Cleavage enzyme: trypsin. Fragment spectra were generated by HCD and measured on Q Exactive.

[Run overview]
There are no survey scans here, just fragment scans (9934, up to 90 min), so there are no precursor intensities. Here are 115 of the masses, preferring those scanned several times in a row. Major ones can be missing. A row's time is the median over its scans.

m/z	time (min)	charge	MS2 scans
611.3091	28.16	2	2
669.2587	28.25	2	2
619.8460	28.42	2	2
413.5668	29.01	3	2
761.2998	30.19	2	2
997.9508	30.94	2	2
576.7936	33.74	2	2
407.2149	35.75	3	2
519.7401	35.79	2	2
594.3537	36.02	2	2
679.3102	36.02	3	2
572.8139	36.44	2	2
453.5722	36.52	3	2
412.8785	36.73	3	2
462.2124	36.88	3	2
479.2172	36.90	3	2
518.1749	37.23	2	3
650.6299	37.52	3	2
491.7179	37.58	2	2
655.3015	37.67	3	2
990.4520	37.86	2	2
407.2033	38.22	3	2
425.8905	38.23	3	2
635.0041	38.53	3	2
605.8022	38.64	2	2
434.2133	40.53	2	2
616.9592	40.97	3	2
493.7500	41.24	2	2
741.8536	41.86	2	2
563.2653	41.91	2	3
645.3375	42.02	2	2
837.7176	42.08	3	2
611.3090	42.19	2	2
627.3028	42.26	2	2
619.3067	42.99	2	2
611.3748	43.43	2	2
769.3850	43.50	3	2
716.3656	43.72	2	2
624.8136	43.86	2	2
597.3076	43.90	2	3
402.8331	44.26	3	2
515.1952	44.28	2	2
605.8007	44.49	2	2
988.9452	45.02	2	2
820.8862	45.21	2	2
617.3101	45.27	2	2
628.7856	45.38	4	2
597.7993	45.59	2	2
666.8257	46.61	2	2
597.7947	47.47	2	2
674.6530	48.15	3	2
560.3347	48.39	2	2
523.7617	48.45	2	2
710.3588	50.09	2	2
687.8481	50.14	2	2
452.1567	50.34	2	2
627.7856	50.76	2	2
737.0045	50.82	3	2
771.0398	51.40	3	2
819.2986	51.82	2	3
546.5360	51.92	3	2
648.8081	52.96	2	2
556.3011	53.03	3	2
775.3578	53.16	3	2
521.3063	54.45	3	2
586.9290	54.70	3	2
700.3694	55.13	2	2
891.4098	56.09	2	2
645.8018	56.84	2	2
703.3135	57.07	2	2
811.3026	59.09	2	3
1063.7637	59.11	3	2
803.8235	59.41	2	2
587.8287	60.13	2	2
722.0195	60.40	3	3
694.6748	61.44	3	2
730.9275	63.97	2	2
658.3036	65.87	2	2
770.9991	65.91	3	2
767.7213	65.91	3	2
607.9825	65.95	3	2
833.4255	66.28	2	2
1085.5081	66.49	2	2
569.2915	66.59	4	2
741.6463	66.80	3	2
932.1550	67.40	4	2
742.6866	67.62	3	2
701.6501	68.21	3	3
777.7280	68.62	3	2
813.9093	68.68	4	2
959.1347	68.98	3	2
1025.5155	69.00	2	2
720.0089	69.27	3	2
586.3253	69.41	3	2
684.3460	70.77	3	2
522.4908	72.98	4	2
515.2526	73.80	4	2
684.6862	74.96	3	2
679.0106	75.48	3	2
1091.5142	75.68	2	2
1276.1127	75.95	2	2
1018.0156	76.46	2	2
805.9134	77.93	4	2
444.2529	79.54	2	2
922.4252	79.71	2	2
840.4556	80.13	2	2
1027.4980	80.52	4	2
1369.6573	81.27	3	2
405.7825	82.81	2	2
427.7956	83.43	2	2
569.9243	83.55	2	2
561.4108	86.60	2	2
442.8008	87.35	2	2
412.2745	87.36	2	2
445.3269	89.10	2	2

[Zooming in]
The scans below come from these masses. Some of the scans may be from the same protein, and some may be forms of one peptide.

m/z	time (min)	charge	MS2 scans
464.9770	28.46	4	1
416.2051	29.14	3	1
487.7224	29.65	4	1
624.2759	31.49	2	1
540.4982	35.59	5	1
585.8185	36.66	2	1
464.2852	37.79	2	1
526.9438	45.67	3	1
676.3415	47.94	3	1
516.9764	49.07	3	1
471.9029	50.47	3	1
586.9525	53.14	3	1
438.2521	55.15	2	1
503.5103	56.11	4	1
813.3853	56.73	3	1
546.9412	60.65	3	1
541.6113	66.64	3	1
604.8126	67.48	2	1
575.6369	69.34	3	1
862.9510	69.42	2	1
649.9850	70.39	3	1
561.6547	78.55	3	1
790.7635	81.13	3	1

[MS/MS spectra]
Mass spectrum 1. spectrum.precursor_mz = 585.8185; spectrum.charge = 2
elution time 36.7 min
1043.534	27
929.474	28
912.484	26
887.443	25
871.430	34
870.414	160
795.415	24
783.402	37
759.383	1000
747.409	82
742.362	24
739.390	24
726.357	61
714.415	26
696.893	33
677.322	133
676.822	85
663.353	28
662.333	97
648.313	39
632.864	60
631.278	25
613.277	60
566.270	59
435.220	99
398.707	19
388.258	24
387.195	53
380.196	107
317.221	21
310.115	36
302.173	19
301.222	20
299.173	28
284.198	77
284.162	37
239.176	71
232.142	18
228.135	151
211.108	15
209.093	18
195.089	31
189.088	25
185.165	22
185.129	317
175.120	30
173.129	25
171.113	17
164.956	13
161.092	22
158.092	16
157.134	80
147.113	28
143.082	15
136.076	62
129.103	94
Suggested sequence: IAVQPGGC(cam)AGLK (confidence 0.99)
Assignments:
y1 +K	147.113
y3 +GL	317.221
y4 +A	388.258
y7 +GGC(cam)	662.333
y8 +P	759.383
y8(2+)	380.196
y9 +Q	887.443
b2 +IA	185.129
b3 +V	284.198
y1-H2O	129.103
y8-NH3	742.362
y9-NH3	870.414
a2	157.134
int. AV	171.113
int. VQ	228.135
int. AVQ	299.173

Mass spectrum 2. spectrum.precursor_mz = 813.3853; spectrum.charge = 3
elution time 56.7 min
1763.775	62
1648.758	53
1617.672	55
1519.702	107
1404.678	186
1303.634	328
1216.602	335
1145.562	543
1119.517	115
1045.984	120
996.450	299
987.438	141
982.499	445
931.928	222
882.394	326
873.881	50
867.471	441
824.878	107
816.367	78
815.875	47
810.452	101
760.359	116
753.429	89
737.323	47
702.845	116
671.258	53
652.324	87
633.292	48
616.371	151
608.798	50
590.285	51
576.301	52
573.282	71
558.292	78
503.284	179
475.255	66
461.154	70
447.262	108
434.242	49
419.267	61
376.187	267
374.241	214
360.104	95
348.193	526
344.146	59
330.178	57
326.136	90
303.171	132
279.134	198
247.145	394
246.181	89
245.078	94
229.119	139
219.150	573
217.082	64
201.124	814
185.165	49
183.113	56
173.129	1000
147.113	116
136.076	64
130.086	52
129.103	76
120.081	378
Suggested sequence: TVFVEVDEDTSAYDGGHIEGAVK (confidence 0.99)
Assignments:
y1 +K	147.113
y2 +V	246.181
y4 +GA	374.241
y5 +E	503.284
y6 +I	616.371
y7 +H	753.429
y8 +G	810.452
y9 +G	867.471
y9(2+)	434.242
y10 +D	982.499
y11 +Y	1145.562
y11(2+)	573.282
y12 +A	1216.602
y12(2+)	608.798
y13 +S	1303.634
y13(2+)	652.324
y14 +T	1404.678
y14(2+)	702.845
y15 +D	1519.702
y15(2+)	760.359
y16 +E	1648.758
y16(2+)	824.878
y17 +D	1763.775
y17(2+)	882.394
y18(2+) +V	931.928
y19(2+) +E	996.450
y20(2+) +V	1045.984
y21(2+) +F	1119.517
b2 +TV	201.124
b3 +F	348.193
b4 +V	447.262
b5 +E	576.301
y1-H2O	129.103
y1-NH3	130.086
y16-H2O(2+)	815.875
y16-NH3(2+)	816.367
y17-NH3(2+)	873.881
y19-H2O(2+)	987.438
b2-H2O	183.113
b3-H2O	330.178
b5-H2O	558.292
a2	173.129
a4	419.267
int. DT	217.082
int. VF-CO	219.150
int. VE	229.119
int. DE	245.078
int. VF	247.145
int. EVD-H2O	326.136
int. EVD	344.146
int. DED	360.104
int. FVE	376.187
int. DEDT	461.154
int. VFVE	475.255
imm F	120.081
imm Y	136.076

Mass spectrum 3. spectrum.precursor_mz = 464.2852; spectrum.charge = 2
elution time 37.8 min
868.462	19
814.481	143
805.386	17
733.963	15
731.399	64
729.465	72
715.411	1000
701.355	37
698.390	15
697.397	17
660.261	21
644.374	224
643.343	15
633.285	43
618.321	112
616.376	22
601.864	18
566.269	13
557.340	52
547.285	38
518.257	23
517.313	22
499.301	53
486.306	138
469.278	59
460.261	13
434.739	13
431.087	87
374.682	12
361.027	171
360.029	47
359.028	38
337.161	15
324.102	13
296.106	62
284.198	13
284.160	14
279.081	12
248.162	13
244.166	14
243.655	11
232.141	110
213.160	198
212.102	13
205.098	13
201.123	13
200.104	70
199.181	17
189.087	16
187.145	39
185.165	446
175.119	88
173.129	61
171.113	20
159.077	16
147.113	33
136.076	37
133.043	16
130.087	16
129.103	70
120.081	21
Suggested sequence: IVASAPTLR (confidence 0.99)
Assignments:
y1 +R	175.119
y4 +PTL	486.306
y4(2+)	243.655
y5 +A	557.340
y6 +S	644.374
y7 +A	715.411
y8 +V	814.481
b2 +IV	213.160
b3 +A	284.198
y4-NH3	469.278
y7-H2O	697.397
y7-NH3	698.390
a2	185.165
int. AS	159.077
int. VA	171.113

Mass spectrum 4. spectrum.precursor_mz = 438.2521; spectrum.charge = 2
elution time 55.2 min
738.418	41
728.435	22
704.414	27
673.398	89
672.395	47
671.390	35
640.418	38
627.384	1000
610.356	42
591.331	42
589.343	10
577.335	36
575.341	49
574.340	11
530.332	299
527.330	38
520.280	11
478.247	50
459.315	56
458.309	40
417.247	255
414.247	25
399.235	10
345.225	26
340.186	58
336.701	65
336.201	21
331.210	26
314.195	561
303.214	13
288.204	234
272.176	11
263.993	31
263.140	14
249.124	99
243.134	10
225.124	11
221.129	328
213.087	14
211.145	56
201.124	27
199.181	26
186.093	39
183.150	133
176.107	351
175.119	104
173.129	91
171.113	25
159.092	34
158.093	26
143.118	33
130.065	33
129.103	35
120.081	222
Suggested sequence: FTPLELR (confidence 0.99)
Assignments:
y1 +R	175.119
y2 +L	288.204
y3 +E	417.247
y4 +L	530.332
y5 +P	627.384
y5(2+)	314.195
y6 +T	728.435
b2 +FT	249.124
y1-NH3	158.093
y3-H2O	399.235
y5-NH3	610.356
a2	221.129
int. PL-CO	183.150
int. PL	211.145
int. LE-H2O	225.124
int. LE	243.134
int. PLE	340.186
imm F	120.081

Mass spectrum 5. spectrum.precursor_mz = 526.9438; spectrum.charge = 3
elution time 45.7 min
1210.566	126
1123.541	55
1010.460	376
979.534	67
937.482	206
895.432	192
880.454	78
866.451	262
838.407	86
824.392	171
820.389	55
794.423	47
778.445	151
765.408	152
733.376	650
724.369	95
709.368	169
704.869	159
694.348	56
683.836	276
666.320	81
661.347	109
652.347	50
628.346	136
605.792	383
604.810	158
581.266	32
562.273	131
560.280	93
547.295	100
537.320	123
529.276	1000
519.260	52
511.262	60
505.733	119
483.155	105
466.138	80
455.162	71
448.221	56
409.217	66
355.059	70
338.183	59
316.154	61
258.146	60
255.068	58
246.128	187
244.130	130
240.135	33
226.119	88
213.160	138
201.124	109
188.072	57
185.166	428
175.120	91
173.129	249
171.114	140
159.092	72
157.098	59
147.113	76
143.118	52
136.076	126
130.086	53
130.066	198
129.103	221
Suggested sequence: LVGVSIDADGDKAYR (confidence 0.99)
Assignments:
y1 +R	175.120
y2 +Y	338.183
y3 +A	409.217
y4 +K	537.320
y5 +D	652.347
y6 +G	709.368
y7 +D	824.392
y8 +A	895.432
y8(2+)	448.221
y9 +D	1010.460
y9(2+)	505.733
y10 +I	1123.541
y10(2+)	562.273
y11 +S	1210.566
y11(2+)	605.792
y13(2+) +GV	683.836
y14(2+) +V	733.376
b2 +LV	213.160
y14-H2O(2+)	724.369
b14-NH3(2+)	694.348
a2	185.166
int. VG-CO	129.103
int. VG	157.098
int. SI-CO	173.129
int. SI	201.124
int. DK	244.130
int. SID	316.154
imm Y	136.076

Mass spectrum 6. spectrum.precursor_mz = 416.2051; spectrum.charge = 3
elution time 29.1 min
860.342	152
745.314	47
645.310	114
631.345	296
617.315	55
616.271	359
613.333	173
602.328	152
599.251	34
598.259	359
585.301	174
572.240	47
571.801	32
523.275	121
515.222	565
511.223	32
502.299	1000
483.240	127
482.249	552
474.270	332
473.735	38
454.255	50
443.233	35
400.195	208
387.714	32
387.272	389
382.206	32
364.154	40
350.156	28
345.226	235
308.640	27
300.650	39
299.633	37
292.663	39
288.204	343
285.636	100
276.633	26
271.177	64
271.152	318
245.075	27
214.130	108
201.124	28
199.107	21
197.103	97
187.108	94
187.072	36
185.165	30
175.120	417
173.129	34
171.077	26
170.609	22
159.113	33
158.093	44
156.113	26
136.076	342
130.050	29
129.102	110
Suggested sequence: GRADDTEDVIR (confidence 0.99)
Assignments:
y1 +R	175.120
y2 +I	288.204
y3 +V	387.272
y4 +D	502.299
y5 +E	631.345
b2 +GR	214.130
b4 +AD	400.195
b5 +D	515.222
b6 +T	616.271
b6(2+)	308.640
b7 +E	745.314
b8 +D	860.342
y1-NH3	158.093
y2-NH3	271.177
y5-H2O	613.333
b2-NH3	197.103
b6-H2O	598.259
b6-H2O(2+)	299.633
b7-H2O(2+)	364.154
int. AD	187.072
int. ED	245.075

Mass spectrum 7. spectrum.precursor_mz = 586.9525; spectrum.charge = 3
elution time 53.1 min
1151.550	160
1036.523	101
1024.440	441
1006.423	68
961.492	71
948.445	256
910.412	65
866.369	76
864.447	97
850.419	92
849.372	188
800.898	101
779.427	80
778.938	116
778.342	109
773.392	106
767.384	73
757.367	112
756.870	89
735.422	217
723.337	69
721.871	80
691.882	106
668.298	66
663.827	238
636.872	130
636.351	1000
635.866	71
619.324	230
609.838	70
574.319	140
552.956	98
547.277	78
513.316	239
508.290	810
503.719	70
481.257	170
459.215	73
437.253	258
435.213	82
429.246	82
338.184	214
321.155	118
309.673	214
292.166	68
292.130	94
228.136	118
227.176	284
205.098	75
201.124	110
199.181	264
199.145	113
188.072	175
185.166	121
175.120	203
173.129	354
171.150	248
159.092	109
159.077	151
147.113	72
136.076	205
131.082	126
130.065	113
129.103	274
Suggested sequence: GTGTYKDWDVQAVYR (confidence 0.99)
Assignments:
y1 +R	175.120
y2 +Y	338.184
y3 +V	437.253
y4 +A	508.290
y5 +Q	636.351
y6 +V	735.422
y8 +WD	1036.523
y9 +D	1151.550
y11(2+) +YK	721.871
y13(2+) +GT	800.898
b2 +GT	159.077
b7	723.337
b9 +WD	1024.440
y2-NH3	321.155
y5-NH3	619.324
b9-H2O	1006.423
b9-H2O(2+)	503.719
a2	131.082
int. VQ	228.136
int. YK	292.166
imm Y	136.076
imm W	159.092

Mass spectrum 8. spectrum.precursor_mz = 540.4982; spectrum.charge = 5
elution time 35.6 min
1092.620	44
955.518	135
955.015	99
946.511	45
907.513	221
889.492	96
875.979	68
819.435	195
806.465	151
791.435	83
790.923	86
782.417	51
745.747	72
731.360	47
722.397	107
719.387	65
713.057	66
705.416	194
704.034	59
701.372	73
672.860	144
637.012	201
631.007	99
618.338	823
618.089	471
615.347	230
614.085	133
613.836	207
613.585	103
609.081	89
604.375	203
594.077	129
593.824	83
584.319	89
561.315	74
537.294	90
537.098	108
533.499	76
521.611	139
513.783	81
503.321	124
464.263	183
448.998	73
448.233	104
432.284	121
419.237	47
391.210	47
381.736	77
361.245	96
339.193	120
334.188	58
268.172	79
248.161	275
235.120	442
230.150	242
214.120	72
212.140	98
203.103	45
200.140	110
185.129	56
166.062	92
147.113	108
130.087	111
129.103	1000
Suggested sequence: TKPHVNIGTIGHVDHGKTTTTAAITK (confidence 0.99)
Assignments:
y1 +K	147.113
y2 +T	248.161
y3 +I	361.245
y4 +A	432.284
y5 +A	503.321
y7 +TT	705.416
y8 +T	806.465
y9 +T	907.513
y11 +GK	1092.620
y12(2+) +H	615.347
y13(2+) +D	672.860
y14(2+) +V	722.397
y15(2+) +H	790.923
y16(2+) +G	819.435
y17(2+) +I	875.979
y17(3+)	584.319
y19(2+) +GT	955.015
y19(3+)	637.012
y22(3+) +VNI	745.747
y23(3+) +H	791.435
b2 +TK	230.150
b4 +PH	464.263
b6(2+) +VN	339.193
b12(3+)	419.237
y1-H2O	129.103
y1-NH3	130.087
y15-NH3(2+)	782.417
b2-H2O	212.140
precursor-NH3(5+)	537.098
int. AI	185.129
int. TT	203.103
int. VN	214.120
int. PH	235.120
int. PHV	334.188
int. PHVN	448.233
int. PHVNI	561.315
int. PHVNIG	618.338
precursor-NH3(5+) 13C	537.294
y19(2+) 13C	955.518

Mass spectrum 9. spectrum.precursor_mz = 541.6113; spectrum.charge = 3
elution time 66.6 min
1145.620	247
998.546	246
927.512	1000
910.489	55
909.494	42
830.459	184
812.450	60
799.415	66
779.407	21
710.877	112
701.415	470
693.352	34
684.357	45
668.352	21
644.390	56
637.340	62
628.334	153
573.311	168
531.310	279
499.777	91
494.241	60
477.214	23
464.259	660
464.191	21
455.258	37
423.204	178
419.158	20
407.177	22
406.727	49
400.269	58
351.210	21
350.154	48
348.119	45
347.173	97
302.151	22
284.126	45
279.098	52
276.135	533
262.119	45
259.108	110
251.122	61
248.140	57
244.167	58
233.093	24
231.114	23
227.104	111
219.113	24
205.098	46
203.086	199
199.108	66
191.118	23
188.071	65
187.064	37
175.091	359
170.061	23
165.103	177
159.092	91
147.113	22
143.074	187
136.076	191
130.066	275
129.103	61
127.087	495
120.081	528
Suggested sequence: AMFQFAPEGIMRPK (confidence 0.99)
Assignments:
y1 +K	147.113
y2 +P	244.167
y3 +R	400.269
y4 +M	531.310
y5 +I	644.390
y6 +G	701.415
y6(2+)	351.210
y7 +E	830.459
y8 +P	927.512
y8(2+)	464.259
y9 +A	998.546
y9(2+)	499.777
y10 +F	1145.620
y10(2+)	573.311
y11(2+) +Q	637.340
y12(2+) +F	710.877
b2 +AM	203.086
b3 +F	350.154
y1-H2O	129.103
y7-H2O	812.450
y7-H2O(2+)	406.727
y8-H2O	909.494
y8-NH3	910.489
y8-H2O(2+)	455.258
y11-H2O(2+)	628.334
a2	175.091
int. FA-CO	191.118
int. PE-CO	199.108
int. FA	219.113
int. PE	227.104
int. FQ-CO	248.140
int. FQ	276.135
int. PEG	284.126
int. QFA	347.173
int. MFQ	407.177
int. FQF	423.204
int. FQFA	494.241
imm F	120.081

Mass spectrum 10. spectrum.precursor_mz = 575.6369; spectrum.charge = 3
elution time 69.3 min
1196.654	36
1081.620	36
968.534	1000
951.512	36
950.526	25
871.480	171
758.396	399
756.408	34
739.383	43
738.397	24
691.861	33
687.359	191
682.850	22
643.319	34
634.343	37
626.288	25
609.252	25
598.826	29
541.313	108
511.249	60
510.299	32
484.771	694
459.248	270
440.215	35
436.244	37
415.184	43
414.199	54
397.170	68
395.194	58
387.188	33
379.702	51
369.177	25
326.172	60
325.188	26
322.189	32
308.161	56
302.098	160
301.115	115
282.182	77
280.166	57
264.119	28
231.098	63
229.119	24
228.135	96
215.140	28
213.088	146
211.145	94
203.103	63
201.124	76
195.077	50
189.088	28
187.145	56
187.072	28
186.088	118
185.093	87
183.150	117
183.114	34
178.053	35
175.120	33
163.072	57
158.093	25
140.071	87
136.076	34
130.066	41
Suggested sequence: ETLNADIPLAIDHFR (confidence 0.99)
Assignments:
y1 +R	175.120
y2 +F	322.189
y3 +H	459.248
y5 +ID	687.359
y6 +A	758.396
y6(2+)	379.702
y7 +L	871.480
y7(2+)	436.244
y8 +P	968.534
y8(2+)	484.771
y9 +I	1081.620
y9(2+)	541.313
y10 +D	1196.654
y10(2+)	598.826
y11(2+) +A	634.343
b2 +ET	231.098
y1-NH3	158.093
y8-H2O	950.526
y8-NH3	951.512
y12-NH3(2+)	682.850
b2-H2O	213.088
b3-H2O	326.172
b4-H2O	440.215
b5-H2O	511.249
a2	203.103
int. IP-CO	183.150
int. NA	186.088
int. AD	187.072
int. TL-CO	187.145
int. DI-CO	201.124
int. IP	211.145
int. TL	215.140
int. LN	228.135
int. DI	229.119
int. PLA	282.182
int. NAD	301.115
int. LNAD	414.199

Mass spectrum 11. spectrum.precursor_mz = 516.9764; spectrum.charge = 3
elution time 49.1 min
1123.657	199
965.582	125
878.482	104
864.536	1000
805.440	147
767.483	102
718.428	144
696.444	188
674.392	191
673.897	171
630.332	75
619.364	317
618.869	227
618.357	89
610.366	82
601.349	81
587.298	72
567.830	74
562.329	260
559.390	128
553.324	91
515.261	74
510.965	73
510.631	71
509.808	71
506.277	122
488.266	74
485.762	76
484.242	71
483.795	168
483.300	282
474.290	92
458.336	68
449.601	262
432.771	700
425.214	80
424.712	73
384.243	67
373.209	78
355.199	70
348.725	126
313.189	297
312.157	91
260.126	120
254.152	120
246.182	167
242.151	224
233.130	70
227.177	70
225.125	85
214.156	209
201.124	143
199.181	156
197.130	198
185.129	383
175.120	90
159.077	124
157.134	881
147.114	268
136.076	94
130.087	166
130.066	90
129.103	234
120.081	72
Suggested sequence: ALQLSATPAHTVIVK (confidence 0.99)
Assignments:
y1 +K	147.114
y2 +V	246.182
y4 +VI	458.336
y5 +T	559.390
y6 +H	696.444
y6(2+)	348.725
y7 +A	767.483
y7(2+)	384.243
y8 +P	864.536
y8(2+)	432.771
y9 +T	965.582
y9(2+)	483.300
y11 +SA	1123.657
y11(2+)	562.329
y12(2+) +L	618.869
b2 +AL	185.129
b3 +Q	313.189
y1-H2O	129.103
y1-NH3	130.087
y9-H2O(2+)	474.290
y10-H2O(2+)	509.808
y11-H2O(2+)	553.324
y12-NH3(2+)	610.366
y13-H2O(2+)	673.897
y13-NH3(2+)	674.392
a2	157.134
int. SA	159.077
int. LS	201.124
int. LQ-CO	214.156
int. LQ	242.151
int. SAT	260.126
int. LSAT	373.209
int. PAHTV	506.277
int. PAHTVI	619.364

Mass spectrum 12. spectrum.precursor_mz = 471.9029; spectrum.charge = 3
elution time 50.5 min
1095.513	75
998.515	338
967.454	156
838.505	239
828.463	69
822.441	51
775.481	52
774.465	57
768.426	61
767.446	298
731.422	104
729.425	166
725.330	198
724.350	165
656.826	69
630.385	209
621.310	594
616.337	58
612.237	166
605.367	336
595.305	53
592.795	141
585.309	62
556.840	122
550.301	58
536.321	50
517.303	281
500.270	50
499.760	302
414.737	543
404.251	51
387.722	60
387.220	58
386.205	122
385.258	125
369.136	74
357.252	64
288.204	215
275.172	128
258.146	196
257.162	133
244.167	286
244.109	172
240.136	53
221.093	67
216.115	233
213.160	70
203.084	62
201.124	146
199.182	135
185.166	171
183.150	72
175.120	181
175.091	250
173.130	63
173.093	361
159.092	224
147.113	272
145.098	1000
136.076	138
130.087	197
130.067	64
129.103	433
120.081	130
Suggested sequence: TAGWC(cam)AHILEQK (confidence 0.99)
Assignments:
y1 +K	147.113
y2 +Q	275.172
y4 +LE	517.303
y5 +I	630.385
y6 +H	767.446
y8 +C(cam)A	998.515
y8(2+)	499.760
y9(2+) +W	592.795
y10(2+) +G	621.310
y11(2+) +A	656.826
b2 +TA	173.093
y1-H2O	129.103
y1-NH3	130.087
y2-H2O	257.162
y2-NH3	258.146
y3-H2O	386.205
y4-NH3	500.270
a2	145.098
int. GW-CO	216.115
int. GW	244.109
int. C(cam)AH	369.136
imm W	159.092

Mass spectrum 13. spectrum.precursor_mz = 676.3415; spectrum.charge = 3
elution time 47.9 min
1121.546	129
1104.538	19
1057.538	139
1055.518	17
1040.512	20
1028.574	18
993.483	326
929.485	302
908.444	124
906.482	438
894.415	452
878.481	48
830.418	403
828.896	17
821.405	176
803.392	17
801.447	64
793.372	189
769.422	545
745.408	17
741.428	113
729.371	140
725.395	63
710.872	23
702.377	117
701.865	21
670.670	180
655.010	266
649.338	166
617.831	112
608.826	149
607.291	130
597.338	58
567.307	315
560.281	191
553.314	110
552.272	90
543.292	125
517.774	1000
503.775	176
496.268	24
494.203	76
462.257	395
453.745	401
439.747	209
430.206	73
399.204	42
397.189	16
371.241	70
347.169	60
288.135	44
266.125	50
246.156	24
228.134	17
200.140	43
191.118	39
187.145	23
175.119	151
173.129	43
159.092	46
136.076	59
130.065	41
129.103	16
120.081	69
Suggested sequence: TLRPETAHQVTWLM(ox)GDR (confidence 0.99)
Assignments:
y1 +R	175.119
y3 +GD	347.169
y4 +M(ox)	494.203
y5 +L	607.291
y6 +W	793.372
y6(2+)	397.189
y7 +T	894.415
y8 +V	993.483
y9 +Q	1121.546
y14(2+)	828.896
b3 +TLR	371.241
b5 +PE	597.338
b7 +TA	769.422
b8 +H	906.482
b8(2+)	453.745
b9(2+) +Q	517.774
b10(2+) +V	567.307
b11(2+) +T	617.831
b12(2+) +W	710.872
y4-CH4SO	430.206
y5-CH4SO	543.292
y6-CH4SO	729.371
y7-CH4SO	830.418
y8-CH4SO	929.485
y9-H2O(2+)	552.272
b11-H2O(2+)	608.826
b12-H2O(2+)	701.865
a2	187.145
a7	741.428
a8	878.481
precursor-CH4SO(3+)	655.010
precursor-NH3(3+)	670.670
int. QV-CO	200.140
int. QV	228.134
int. HQ	266.125
int. TW	288.135
imm W	159.092

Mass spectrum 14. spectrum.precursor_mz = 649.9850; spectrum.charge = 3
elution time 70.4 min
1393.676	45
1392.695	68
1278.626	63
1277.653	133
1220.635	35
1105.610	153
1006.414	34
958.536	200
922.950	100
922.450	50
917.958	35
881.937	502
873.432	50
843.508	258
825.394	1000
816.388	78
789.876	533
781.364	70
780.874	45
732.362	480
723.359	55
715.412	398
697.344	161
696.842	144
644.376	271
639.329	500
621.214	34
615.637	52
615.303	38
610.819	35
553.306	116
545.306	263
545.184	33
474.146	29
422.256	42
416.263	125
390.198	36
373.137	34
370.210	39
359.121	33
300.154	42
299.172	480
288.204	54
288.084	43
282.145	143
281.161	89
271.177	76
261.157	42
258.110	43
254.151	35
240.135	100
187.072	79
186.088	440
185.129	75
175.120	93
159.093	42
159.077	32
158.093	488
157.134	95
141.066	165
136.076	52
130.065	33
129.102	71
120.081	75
Suggested sequence: NALADADGDFDKAVEQLR (confidence 0.99)
Assignments:
y1 +R	175.120
y2 +L	288.204
y3 +Q	416.263
y4 +E	545.306
y5 +V	644.376
y6 +A	715.412
y7 +K	843.508
y7(2+)	422.256
y8 +D	958.536
y9 +F	1105.610
y9(2+)	553.306
y10 +D	1220.635
y10(2+)	610.819
y11 +G	1277.653
y11(2+)	639.329
y12(2+) +D	696.842
y13(2+) +A	732.362
y14(2+) +D	789.876
y15(2+) +A	825.394
y16(2+) +L	881.937
b2 +NA	186.088
b3 +L	299.172
b4 +A	370.210
y13-H2O(2+)	723.359
y14-H2O(2+)	780.874
y14-NH3(2+)	781.364
y15-H2O(2+)	816.388
b3-H2O	281.161
b3-NH3	282.145
a2	158.093
a3	271.177
int. AL-CO	157.134
int. AD-CO	159.077
int. AL	185.129
int. AD	187.072
int. EQ	258.110
int. DGD	288.084
int. LAD	300.154
int. DADG	359.121
int. ADAD	373.137
imm F	120.081
y12(2+) 13C	697.344

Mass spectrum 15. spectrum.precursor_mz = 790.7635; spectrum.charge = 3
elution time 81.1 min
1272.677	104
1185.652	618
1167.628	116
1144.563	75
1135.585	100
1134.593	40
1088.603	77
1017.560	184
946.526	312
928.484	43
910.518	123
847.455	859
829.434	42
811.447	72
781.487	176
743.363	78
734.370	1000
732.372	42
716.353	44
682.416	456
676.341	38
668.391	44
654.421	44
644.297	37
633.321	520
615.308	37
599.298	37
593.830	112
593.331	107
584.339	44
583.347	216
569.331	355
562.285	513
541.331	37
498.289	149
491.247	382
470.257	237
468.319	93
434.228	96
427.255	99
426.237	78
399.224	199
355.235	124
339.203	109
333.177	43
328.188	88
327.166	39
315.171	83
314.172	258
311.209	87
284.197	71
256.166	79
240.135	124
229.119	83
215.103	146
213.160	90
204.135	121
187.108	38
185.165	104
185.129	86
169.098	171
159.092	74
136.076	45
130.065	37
Suggested sequence: VDVLAALVESTSPAAVITAAGTEGK (confidence 0.99)
Assignments:
y2 +GK	204.135
y3 +E	333.177
y4 +T	434.228
y5 +G	491.247
y6 +A	562.285
y7 +A	633.321
y8 +T	734.370
y9 +I	847.455
y10 +V	946.526
y11 +A	1017.560
y12 +A	1088.603
y13(2+) +P	593.331
y14 +S	1272.677
b2 +VD	215.103
b3 +V	314.172
b4 +L	427.255
b5 +A	498.289
b6 +A	569.331
b7 +L	682.416
b8 +V	781.487
b9 +E	910.518
b12 +STS	1185.652
y3-H2O	315.171
y7-H2O	615.308
y8-H2O	716.353
y9-H2O	829.434
y20-NH3(2+)	928.484
b12-H2O	1167.628
a2	187.108
a7	654.421
int. PA	169.098
int. LA	185.129
int. VL-CO	185.165
int. VL	213.160
int. VE	229.119
int. PAA	240.135
int. LAA	256.166
int. VLA	284.197
int. SPAA	327.166
int. DVL	328.188
int. PAAV	339.203
int. VLAA	355.235
int. DVLA	399.224
y13(2+) 13C	593.830

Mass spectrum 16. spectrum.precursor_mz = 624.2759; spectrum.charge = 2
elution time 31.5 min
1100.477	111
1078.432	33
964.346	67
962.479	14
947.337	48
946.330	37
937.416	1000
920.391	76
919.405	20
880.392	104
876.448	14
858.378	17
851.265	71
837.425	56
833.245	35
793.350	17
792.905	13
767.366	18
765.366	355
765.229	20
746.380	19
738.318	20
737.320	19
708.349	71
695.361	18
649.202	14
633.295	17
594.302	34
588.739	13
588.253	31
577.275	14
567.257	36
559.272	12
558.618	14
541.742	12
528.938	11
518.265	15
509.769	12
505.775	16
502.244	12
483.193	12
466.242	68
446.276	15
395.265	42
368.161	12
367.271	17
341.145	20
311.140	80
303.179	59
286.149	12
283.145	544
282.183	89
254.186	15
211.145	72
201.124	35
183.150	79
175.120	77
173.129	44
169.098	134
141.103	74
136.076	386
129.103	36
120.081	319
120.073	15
Suggested sequence: FYGDGNQYQR (confidence 0.99)
Assignments:
y1 +R	175.120
y2 +Q	303.179
y3 +Y	466.242
y4 +Q	594.302
y5 +N	708.349
y6 +G	765.366
y7 +D	880.392
y8 +G	937.416
y9 +Y	1100.477
b2 +FY	311.140
b3 +G	368.161
b4 +D	483.193
y2-NH3	286.149
y4-NH3	577.275
y8-H2O	919.405
y8-NH3	920.391
y9-H2O(2+)	541.742
a2	283.145
imm F	120.081
imm Y	136.076

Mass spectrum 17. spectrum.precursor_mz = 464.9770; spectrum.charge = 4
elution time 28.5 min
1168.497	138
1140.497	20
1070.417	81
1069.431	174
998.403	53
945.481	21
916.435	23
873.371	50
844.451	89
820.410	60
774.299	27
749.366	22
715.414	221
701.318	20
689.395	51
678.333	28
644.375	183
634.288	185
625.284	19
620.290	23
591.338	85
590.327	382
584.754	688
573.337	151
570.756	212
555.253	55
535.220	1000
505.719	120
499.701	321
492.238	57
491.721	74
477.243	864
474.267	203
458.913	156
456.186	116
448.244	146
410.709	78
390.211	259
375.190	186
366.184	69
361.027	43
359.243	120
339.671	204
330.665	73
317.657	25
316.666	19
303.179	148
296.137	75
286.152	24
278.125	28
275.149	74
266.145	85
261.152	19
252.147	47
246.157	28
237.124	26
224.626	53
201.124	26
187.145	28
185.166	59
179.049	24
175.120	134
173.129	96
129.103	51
Suggested sequence: SAHGDSRDGDAVVISSGAR (confidence 0.99)
Assignments:
y1 +R	175.120
y2 +A	246.157
y3 +G	303.179
y4 +S	390.211
y5 +S	477.243
y6 +I	590.327
y7 +V	689.395
b3 +SAH	296.137
b10	998.403
b10(2+)	499.701
b11 +A	1069.431
b11(2+)	535.220
b12 +V	1168.497
b12(2+)	584.754
b13(2+) +V	634.288
y3-NH3	286.152
b3-H2O	278.125
b13-H2O(2+)	625.284
int. IS-CO	173.129
int. IS	201.124
Further peaks fit a co-eluting peptide: RPGHTEAAVDLAR (3+), giving y3 359.243, b4 448.244, y4 474.267, y5 573.337, y6 644.375, b6 678.333, y7 715.414, b8 820.410, y8 844.451

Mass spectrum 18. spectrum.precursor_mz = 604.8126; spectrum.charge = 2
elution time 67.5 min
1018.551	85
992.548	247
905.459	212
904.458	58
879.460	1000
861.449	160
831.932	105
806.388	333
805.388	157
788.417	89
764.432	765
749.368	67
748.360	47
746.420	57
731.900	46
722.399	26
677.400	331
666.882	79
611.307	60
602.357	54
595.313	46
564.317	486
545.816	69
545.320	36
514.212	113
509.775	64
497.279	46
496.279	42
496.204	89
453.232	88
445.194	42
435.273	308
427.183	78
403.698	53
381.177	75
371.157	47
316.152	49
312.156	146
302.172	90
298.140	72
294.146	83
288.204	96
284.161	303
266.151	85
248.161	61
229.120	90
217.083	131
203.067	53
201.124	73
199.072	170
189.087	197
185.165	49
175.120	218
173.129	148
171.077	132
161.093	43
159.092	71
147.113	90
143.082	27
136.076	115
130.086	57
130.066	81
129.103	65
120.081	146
Suggested sequence: ESIDSLEFLR (confidence 0.99)
Assignments:
y1 +R	175.120
y2 +L	288.204
y3 +F	435.273
y4 +E	564.317
y5 +L	677.400
y6 +S	764.432
y7 +D	879.460
y8 +I	992.548
b2 +ES	217.083
b4 +ID	445.194
y6-H2O	746.420
y7-H2O	861.449
b2-H2O	199.072
b3-H2O	312.156
b4-H2O	427.183
b5-H2O	514.212
a2	189.087
a3	302.172
int. SI-CO	173.129
int. SI	201.124
int. DS	203.067
int. ID	229.120
int. SID-H2O	298.140
int. SID	316.152
imm F	120.081

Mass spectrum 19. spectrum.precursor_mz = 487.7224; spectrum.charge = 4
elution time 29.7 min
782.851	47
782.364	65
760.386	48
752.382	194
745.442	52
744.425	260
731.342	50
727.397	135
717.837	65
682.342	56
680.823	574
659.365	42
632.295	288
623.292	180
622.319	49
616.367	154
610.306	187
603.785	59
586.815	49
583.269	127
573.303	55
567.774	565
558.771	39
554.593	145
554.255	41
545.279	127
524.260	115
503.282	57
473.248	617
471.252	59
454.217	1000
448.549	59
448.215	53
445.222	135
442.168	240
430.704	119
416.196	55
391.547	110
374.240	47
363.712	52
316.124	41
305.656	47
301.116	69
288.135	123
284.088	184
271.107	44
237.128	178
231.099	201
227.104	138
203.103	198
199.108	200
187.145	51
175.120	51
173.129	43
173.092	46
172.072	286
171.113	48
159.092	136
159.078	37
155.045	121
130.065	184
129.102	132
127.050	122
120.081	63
Suggested sequence: GNEWTPESGTHAAHPNSR (confidence 0.99)
Assignments:
y1 +R	175.120
y4 +PNS	473.248
y4(2+)	237.128
y5 +H	610.306
y5(2+)	305.656
y7 +AA	752.382
y8(2+) +H	445.222
y10(2+) +GT	524.260
y11(2+) +S	567.774
y12(2+) +E	632.295
y13(2+) +P	680.823
y13(3+)	454.217
y14(2+) +T	731.342
b2 +GN	172.072
b3 +E	301.116
y11-H2O(2+)	558.771
y12-H2O(2+)	623.292
b2-NH3	155.045
b3-NH3	284.088
int. GT	159.078
int. TP-CO	171.113
int. TP	199.108
int. PE	227.104
int. WT	288.135
imm W	159.092

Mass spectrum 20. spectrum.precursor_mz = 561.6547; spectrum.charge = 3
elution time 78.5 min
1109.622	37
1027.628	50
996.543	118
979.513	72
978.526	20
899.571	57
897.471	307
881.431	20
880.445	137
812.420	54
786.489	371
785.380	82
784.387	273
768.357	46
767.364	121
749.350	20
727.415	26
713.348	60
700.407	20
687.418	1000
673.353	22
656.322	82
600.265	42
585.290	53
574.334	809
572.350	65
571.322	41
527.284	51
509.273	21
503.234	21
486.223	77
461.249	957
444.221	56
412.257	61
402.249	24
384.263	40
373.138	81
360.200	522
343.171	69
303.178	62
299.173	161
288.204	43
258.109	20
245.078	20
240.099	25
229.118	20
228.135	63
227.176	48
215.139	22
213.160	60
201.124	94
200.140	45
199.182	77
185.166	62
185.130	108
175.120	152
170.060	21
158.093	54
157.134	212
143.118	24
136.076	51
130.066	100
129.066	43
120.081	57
Suggested sequence: ALNLDEQIVLITGGAR (confidence 0.99)
Assignments:
y1 +R	175.120
y3 +GA	303.178
y4 +G	360.200
y5 +T	461.249
y6 +I	574.334
y7 +L	687.418
y8 +V	786.489
y9 +I	899.571
y10 +Q	1027.628
b2 +AL	185.130
b3 +N	299.173
b4 +L	412.257
b5 +D	527.284
b6 +E	656.322
b7 +Q	784.387
b8 +I	897.471
b9 +V	996.543
b10 +L	1109.622
y1-NH3	158.093
y4-NH3	343.171
y5-NH3	444.221
b5-H2O	509.273
b7-NH3	767.364
b8-NH3	880.445
b9-H2O	978.526
b9-NH3	979.513
a2	157.134
a4	384.263
int. GA	129.066
int. IV-CO	185.166
int. LI-CO	199.182
int. LN-CO	200.140
int. LD-CO	201.124
int. IV	213.160
int. IT	215.139
int. LI	227.176
int. LN	228.135
int. LD	229.118
int. EQ-H2O	240.099
int. DE	245.078
int. EQ	258.109
int. DEQ	373.138
int. LDEQ	486.223

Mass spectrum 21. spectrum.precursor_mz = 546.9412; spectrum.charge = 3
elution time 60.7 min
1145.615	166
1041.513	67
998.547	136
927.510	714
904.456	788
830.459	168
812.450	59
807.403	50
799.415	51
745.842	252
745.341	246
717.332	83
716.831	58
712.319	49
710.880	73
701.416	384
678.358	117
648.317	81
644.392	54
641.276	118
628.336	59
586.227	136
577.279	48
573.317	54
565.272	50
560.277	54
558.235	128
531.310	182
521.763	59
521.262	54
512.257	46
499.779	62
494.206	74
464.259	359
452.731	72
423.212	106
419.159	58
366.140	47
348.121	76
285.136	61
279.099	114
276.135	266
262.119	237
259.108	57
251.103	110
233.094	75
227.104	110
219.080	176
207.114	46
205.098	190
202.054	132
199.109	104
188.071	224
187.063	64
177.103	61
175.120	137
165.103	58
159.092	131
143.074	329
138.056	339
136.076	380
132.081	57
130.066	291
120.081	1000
Against scan 9, this peptide measures about 15.99 Da heavier. The peaks in common include that scan's y7, y8, y8(2+), y9, y9(2+), y10, y10(2+) and y12(2+). Shifted by that mass: that scan's b2 to 219.080.
Suggested sequence: AM(ox)FQFAPEGIMRPK (confidence 0.99)
Assignments:
y4	531.310
y5 +I	644.392
y6 +G	701.416
y7 +E	830.459
y8 +P	927.510
y8(2+)	464.259
y9 +A	998.547
y9(2+)	499.779
y10 +F	1145.615
y10(2+)	573.317
y12(2+) +FQ	710.880
b2 +AM(ox)	219.080
b4 +FQ	494.206
b5 +F	641.276
b6 +A	712.319
y7-H2O	812.450
y11-H2O(2+)	628.336
b5-CH4SO	577.279
b6-CH4SO	648.317
imm F	120.081
Further peaks fit a co-eluting peptide: FGDEFHPELQFDR (3+), giving y1 175.120, b2 205.098, y4 565.272, y5 678.358, y6 807.403, y7 904.456, y8 1041.513

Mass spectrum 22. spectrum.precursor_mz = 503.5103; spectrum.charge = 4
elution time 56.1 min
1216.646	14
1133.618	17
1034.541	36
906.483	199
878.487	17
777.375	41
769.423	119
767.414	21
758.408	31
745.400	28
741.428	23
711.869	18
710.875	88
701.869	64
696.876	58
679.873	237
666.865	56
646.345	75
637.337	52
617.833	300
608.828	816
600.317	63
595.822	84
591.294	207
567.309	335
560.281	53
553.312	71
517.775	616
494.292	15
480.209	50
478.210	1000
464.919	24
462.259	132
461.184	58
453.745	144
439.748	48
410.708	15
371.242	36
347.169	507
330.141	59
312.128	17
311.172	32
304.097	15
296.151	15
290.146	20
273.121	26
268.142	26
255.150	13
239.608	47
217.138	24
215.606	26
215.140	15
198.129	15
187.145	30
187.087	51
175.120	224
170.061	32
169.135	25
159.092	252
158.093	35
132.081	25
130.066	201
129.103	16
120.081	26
Compared with scan 13, this peptide measures about 15.99 Da lighter. The peaks in common include that scan's b8, b8(2+), b9(2+), b10(2+), b11(2+), b12(2+), y1 and y3. Shifted by that mass: scan 13's y4 to 478.210, y5 to 591.294, y6 to 777.375.
Suggested sequence: TLRPETAHQVTWLMGDR (confidence 0.99)
Assignments:
y1 +R	175.120
y2 +D	290.146
y3 +G	347.169
y4 +M	478.210
y4(2+)	239.608
y5 +L	591.294
y5(2+)	296.151
y6 +W	777.375
y16(3+)	637.337
b2 +TL	215.140
b3 +R	371.242
b7	769.423
b8 +H	906.483
b8(2+)	453.745
b9 +Q	1034.541
b9(2+)	517.775
b10 +V	1133.618
b10(2+)	567.309
b11(2+) +T	617.833
b12(2+) +W	710.875
b13(2+) +L	767.414
y1-NH3	158.093
y2-NH3	273.121
y3-NH3	330.141
y4-NH3	461.184
b11-H2O	1216.646
b11-H2O(2+)	608.828
b12-H2O(2+)	701.869
b13-H2O(2+)	758.408
a2	187.145
a7	741.428
a8	878.487
int. MGD	304.097
imm W	159.092

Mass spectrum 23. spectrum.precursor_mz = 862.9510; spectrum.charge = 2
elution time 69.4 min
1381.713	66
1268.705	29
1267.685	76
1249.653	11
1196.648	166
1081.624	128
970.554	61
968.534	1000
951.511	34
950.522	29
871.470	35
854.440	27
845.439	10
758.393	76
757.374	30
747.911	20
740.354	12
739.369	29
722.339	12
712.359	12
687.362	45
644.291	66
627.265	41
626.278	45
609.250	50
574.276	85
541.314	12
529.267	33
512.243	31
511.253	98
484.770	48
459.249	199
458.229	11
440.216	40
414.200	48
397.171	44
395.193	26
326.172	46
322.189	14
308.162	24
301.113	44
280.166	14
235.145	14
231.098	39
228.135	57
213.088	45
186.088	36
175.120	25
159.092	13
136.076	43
The same neutral mass as scan 10, at another charge and at about the same time. Recurring here: scan 10's y5, y6, y7, y8, y8(2+), y9, y9(2+) and y10.
Suggested sequence: ETLNADIPLAIDHFR (confidence 0.99)
Assignments:
y1 +R	175.120
y2 +F	322.189
y3 +H	459.249
y4 +D	574.276
y5 +I	687.362
y6 +A	758.393
y7 +L	871.470
y8 +P	968.534
y8(2+)	484.770
y9 +I	1081.624
y9(2+)	541.314
y10 +D	1196.648
y11 +A	1267.685
y12 +N	1381.713
y13(2+) +L	747.911
b2 +ET	231.098
b4 +LN	458.229
b5 +A	529.267
b6 +D	644.291
b7 +I	757.374
b8 +P	854.440
y8-H2O	950.522
y8-NH3	951.511
b2-H2O	213.088
b3-H2O	326.172
b4-H2O	440.216
b5-H2O	511.253
b5-NH3	512.243
b6-H2O	626.278
b6-NH3	627.265
b7-H2O	739.369
b7-NH3	740.354
b12-NH3	1249.653
int. NA	186.088
int. LN	228.135
int. LNAD	414.200

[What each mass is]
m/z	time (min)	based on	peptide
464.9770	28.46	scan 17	SAHGDSRDGDAVVISSGAR
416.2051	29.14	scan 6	GRADDTEDVIR
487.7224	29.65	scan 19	GNEWTPESGTHAAHPNSR
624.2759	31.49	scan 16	FYGDGNQYQR
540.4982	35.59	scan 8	TKPHVNIGTIGHVDHGKTTTTAAITK
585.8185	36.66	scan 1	IAVQPGGC(cam)AGLK
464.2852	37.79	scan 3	IVASAPTLR
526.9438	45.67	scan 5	LVGVSIDADGDKAYR
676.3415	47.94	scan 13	TLRPETAHQVTWLM(ox)GDR
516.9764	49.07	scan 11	ALQLSATPAHTVIVK
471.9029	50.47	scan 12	TAGWC(cam)AHILEQK
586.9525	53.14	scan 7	GTGTYKDWDVQAVYR
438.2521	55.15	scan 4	FTPLELR
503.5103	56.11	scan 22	TLRPETAHQVTWLMGDR
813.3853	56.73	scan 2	TVFVEVDEDTSAYDGGHIEGAVK
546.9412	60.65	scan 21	AM(ox)FQFAPEGIMRPK
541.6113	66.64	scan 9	AMFQFAPEGIMRPK
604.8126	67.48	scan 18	ESIDSLEFLR
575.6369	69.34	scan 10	ETLNADIPLAIDHFR
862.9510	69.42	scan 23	ETLNADIPLAIDHFR
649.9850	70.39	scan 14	NALADADGDFDKAVEQLR
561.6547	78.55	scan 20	ALNLDEQIVLITGGAR
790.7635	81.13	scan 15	VDVLAALVESTSPAAVITAAGTEGK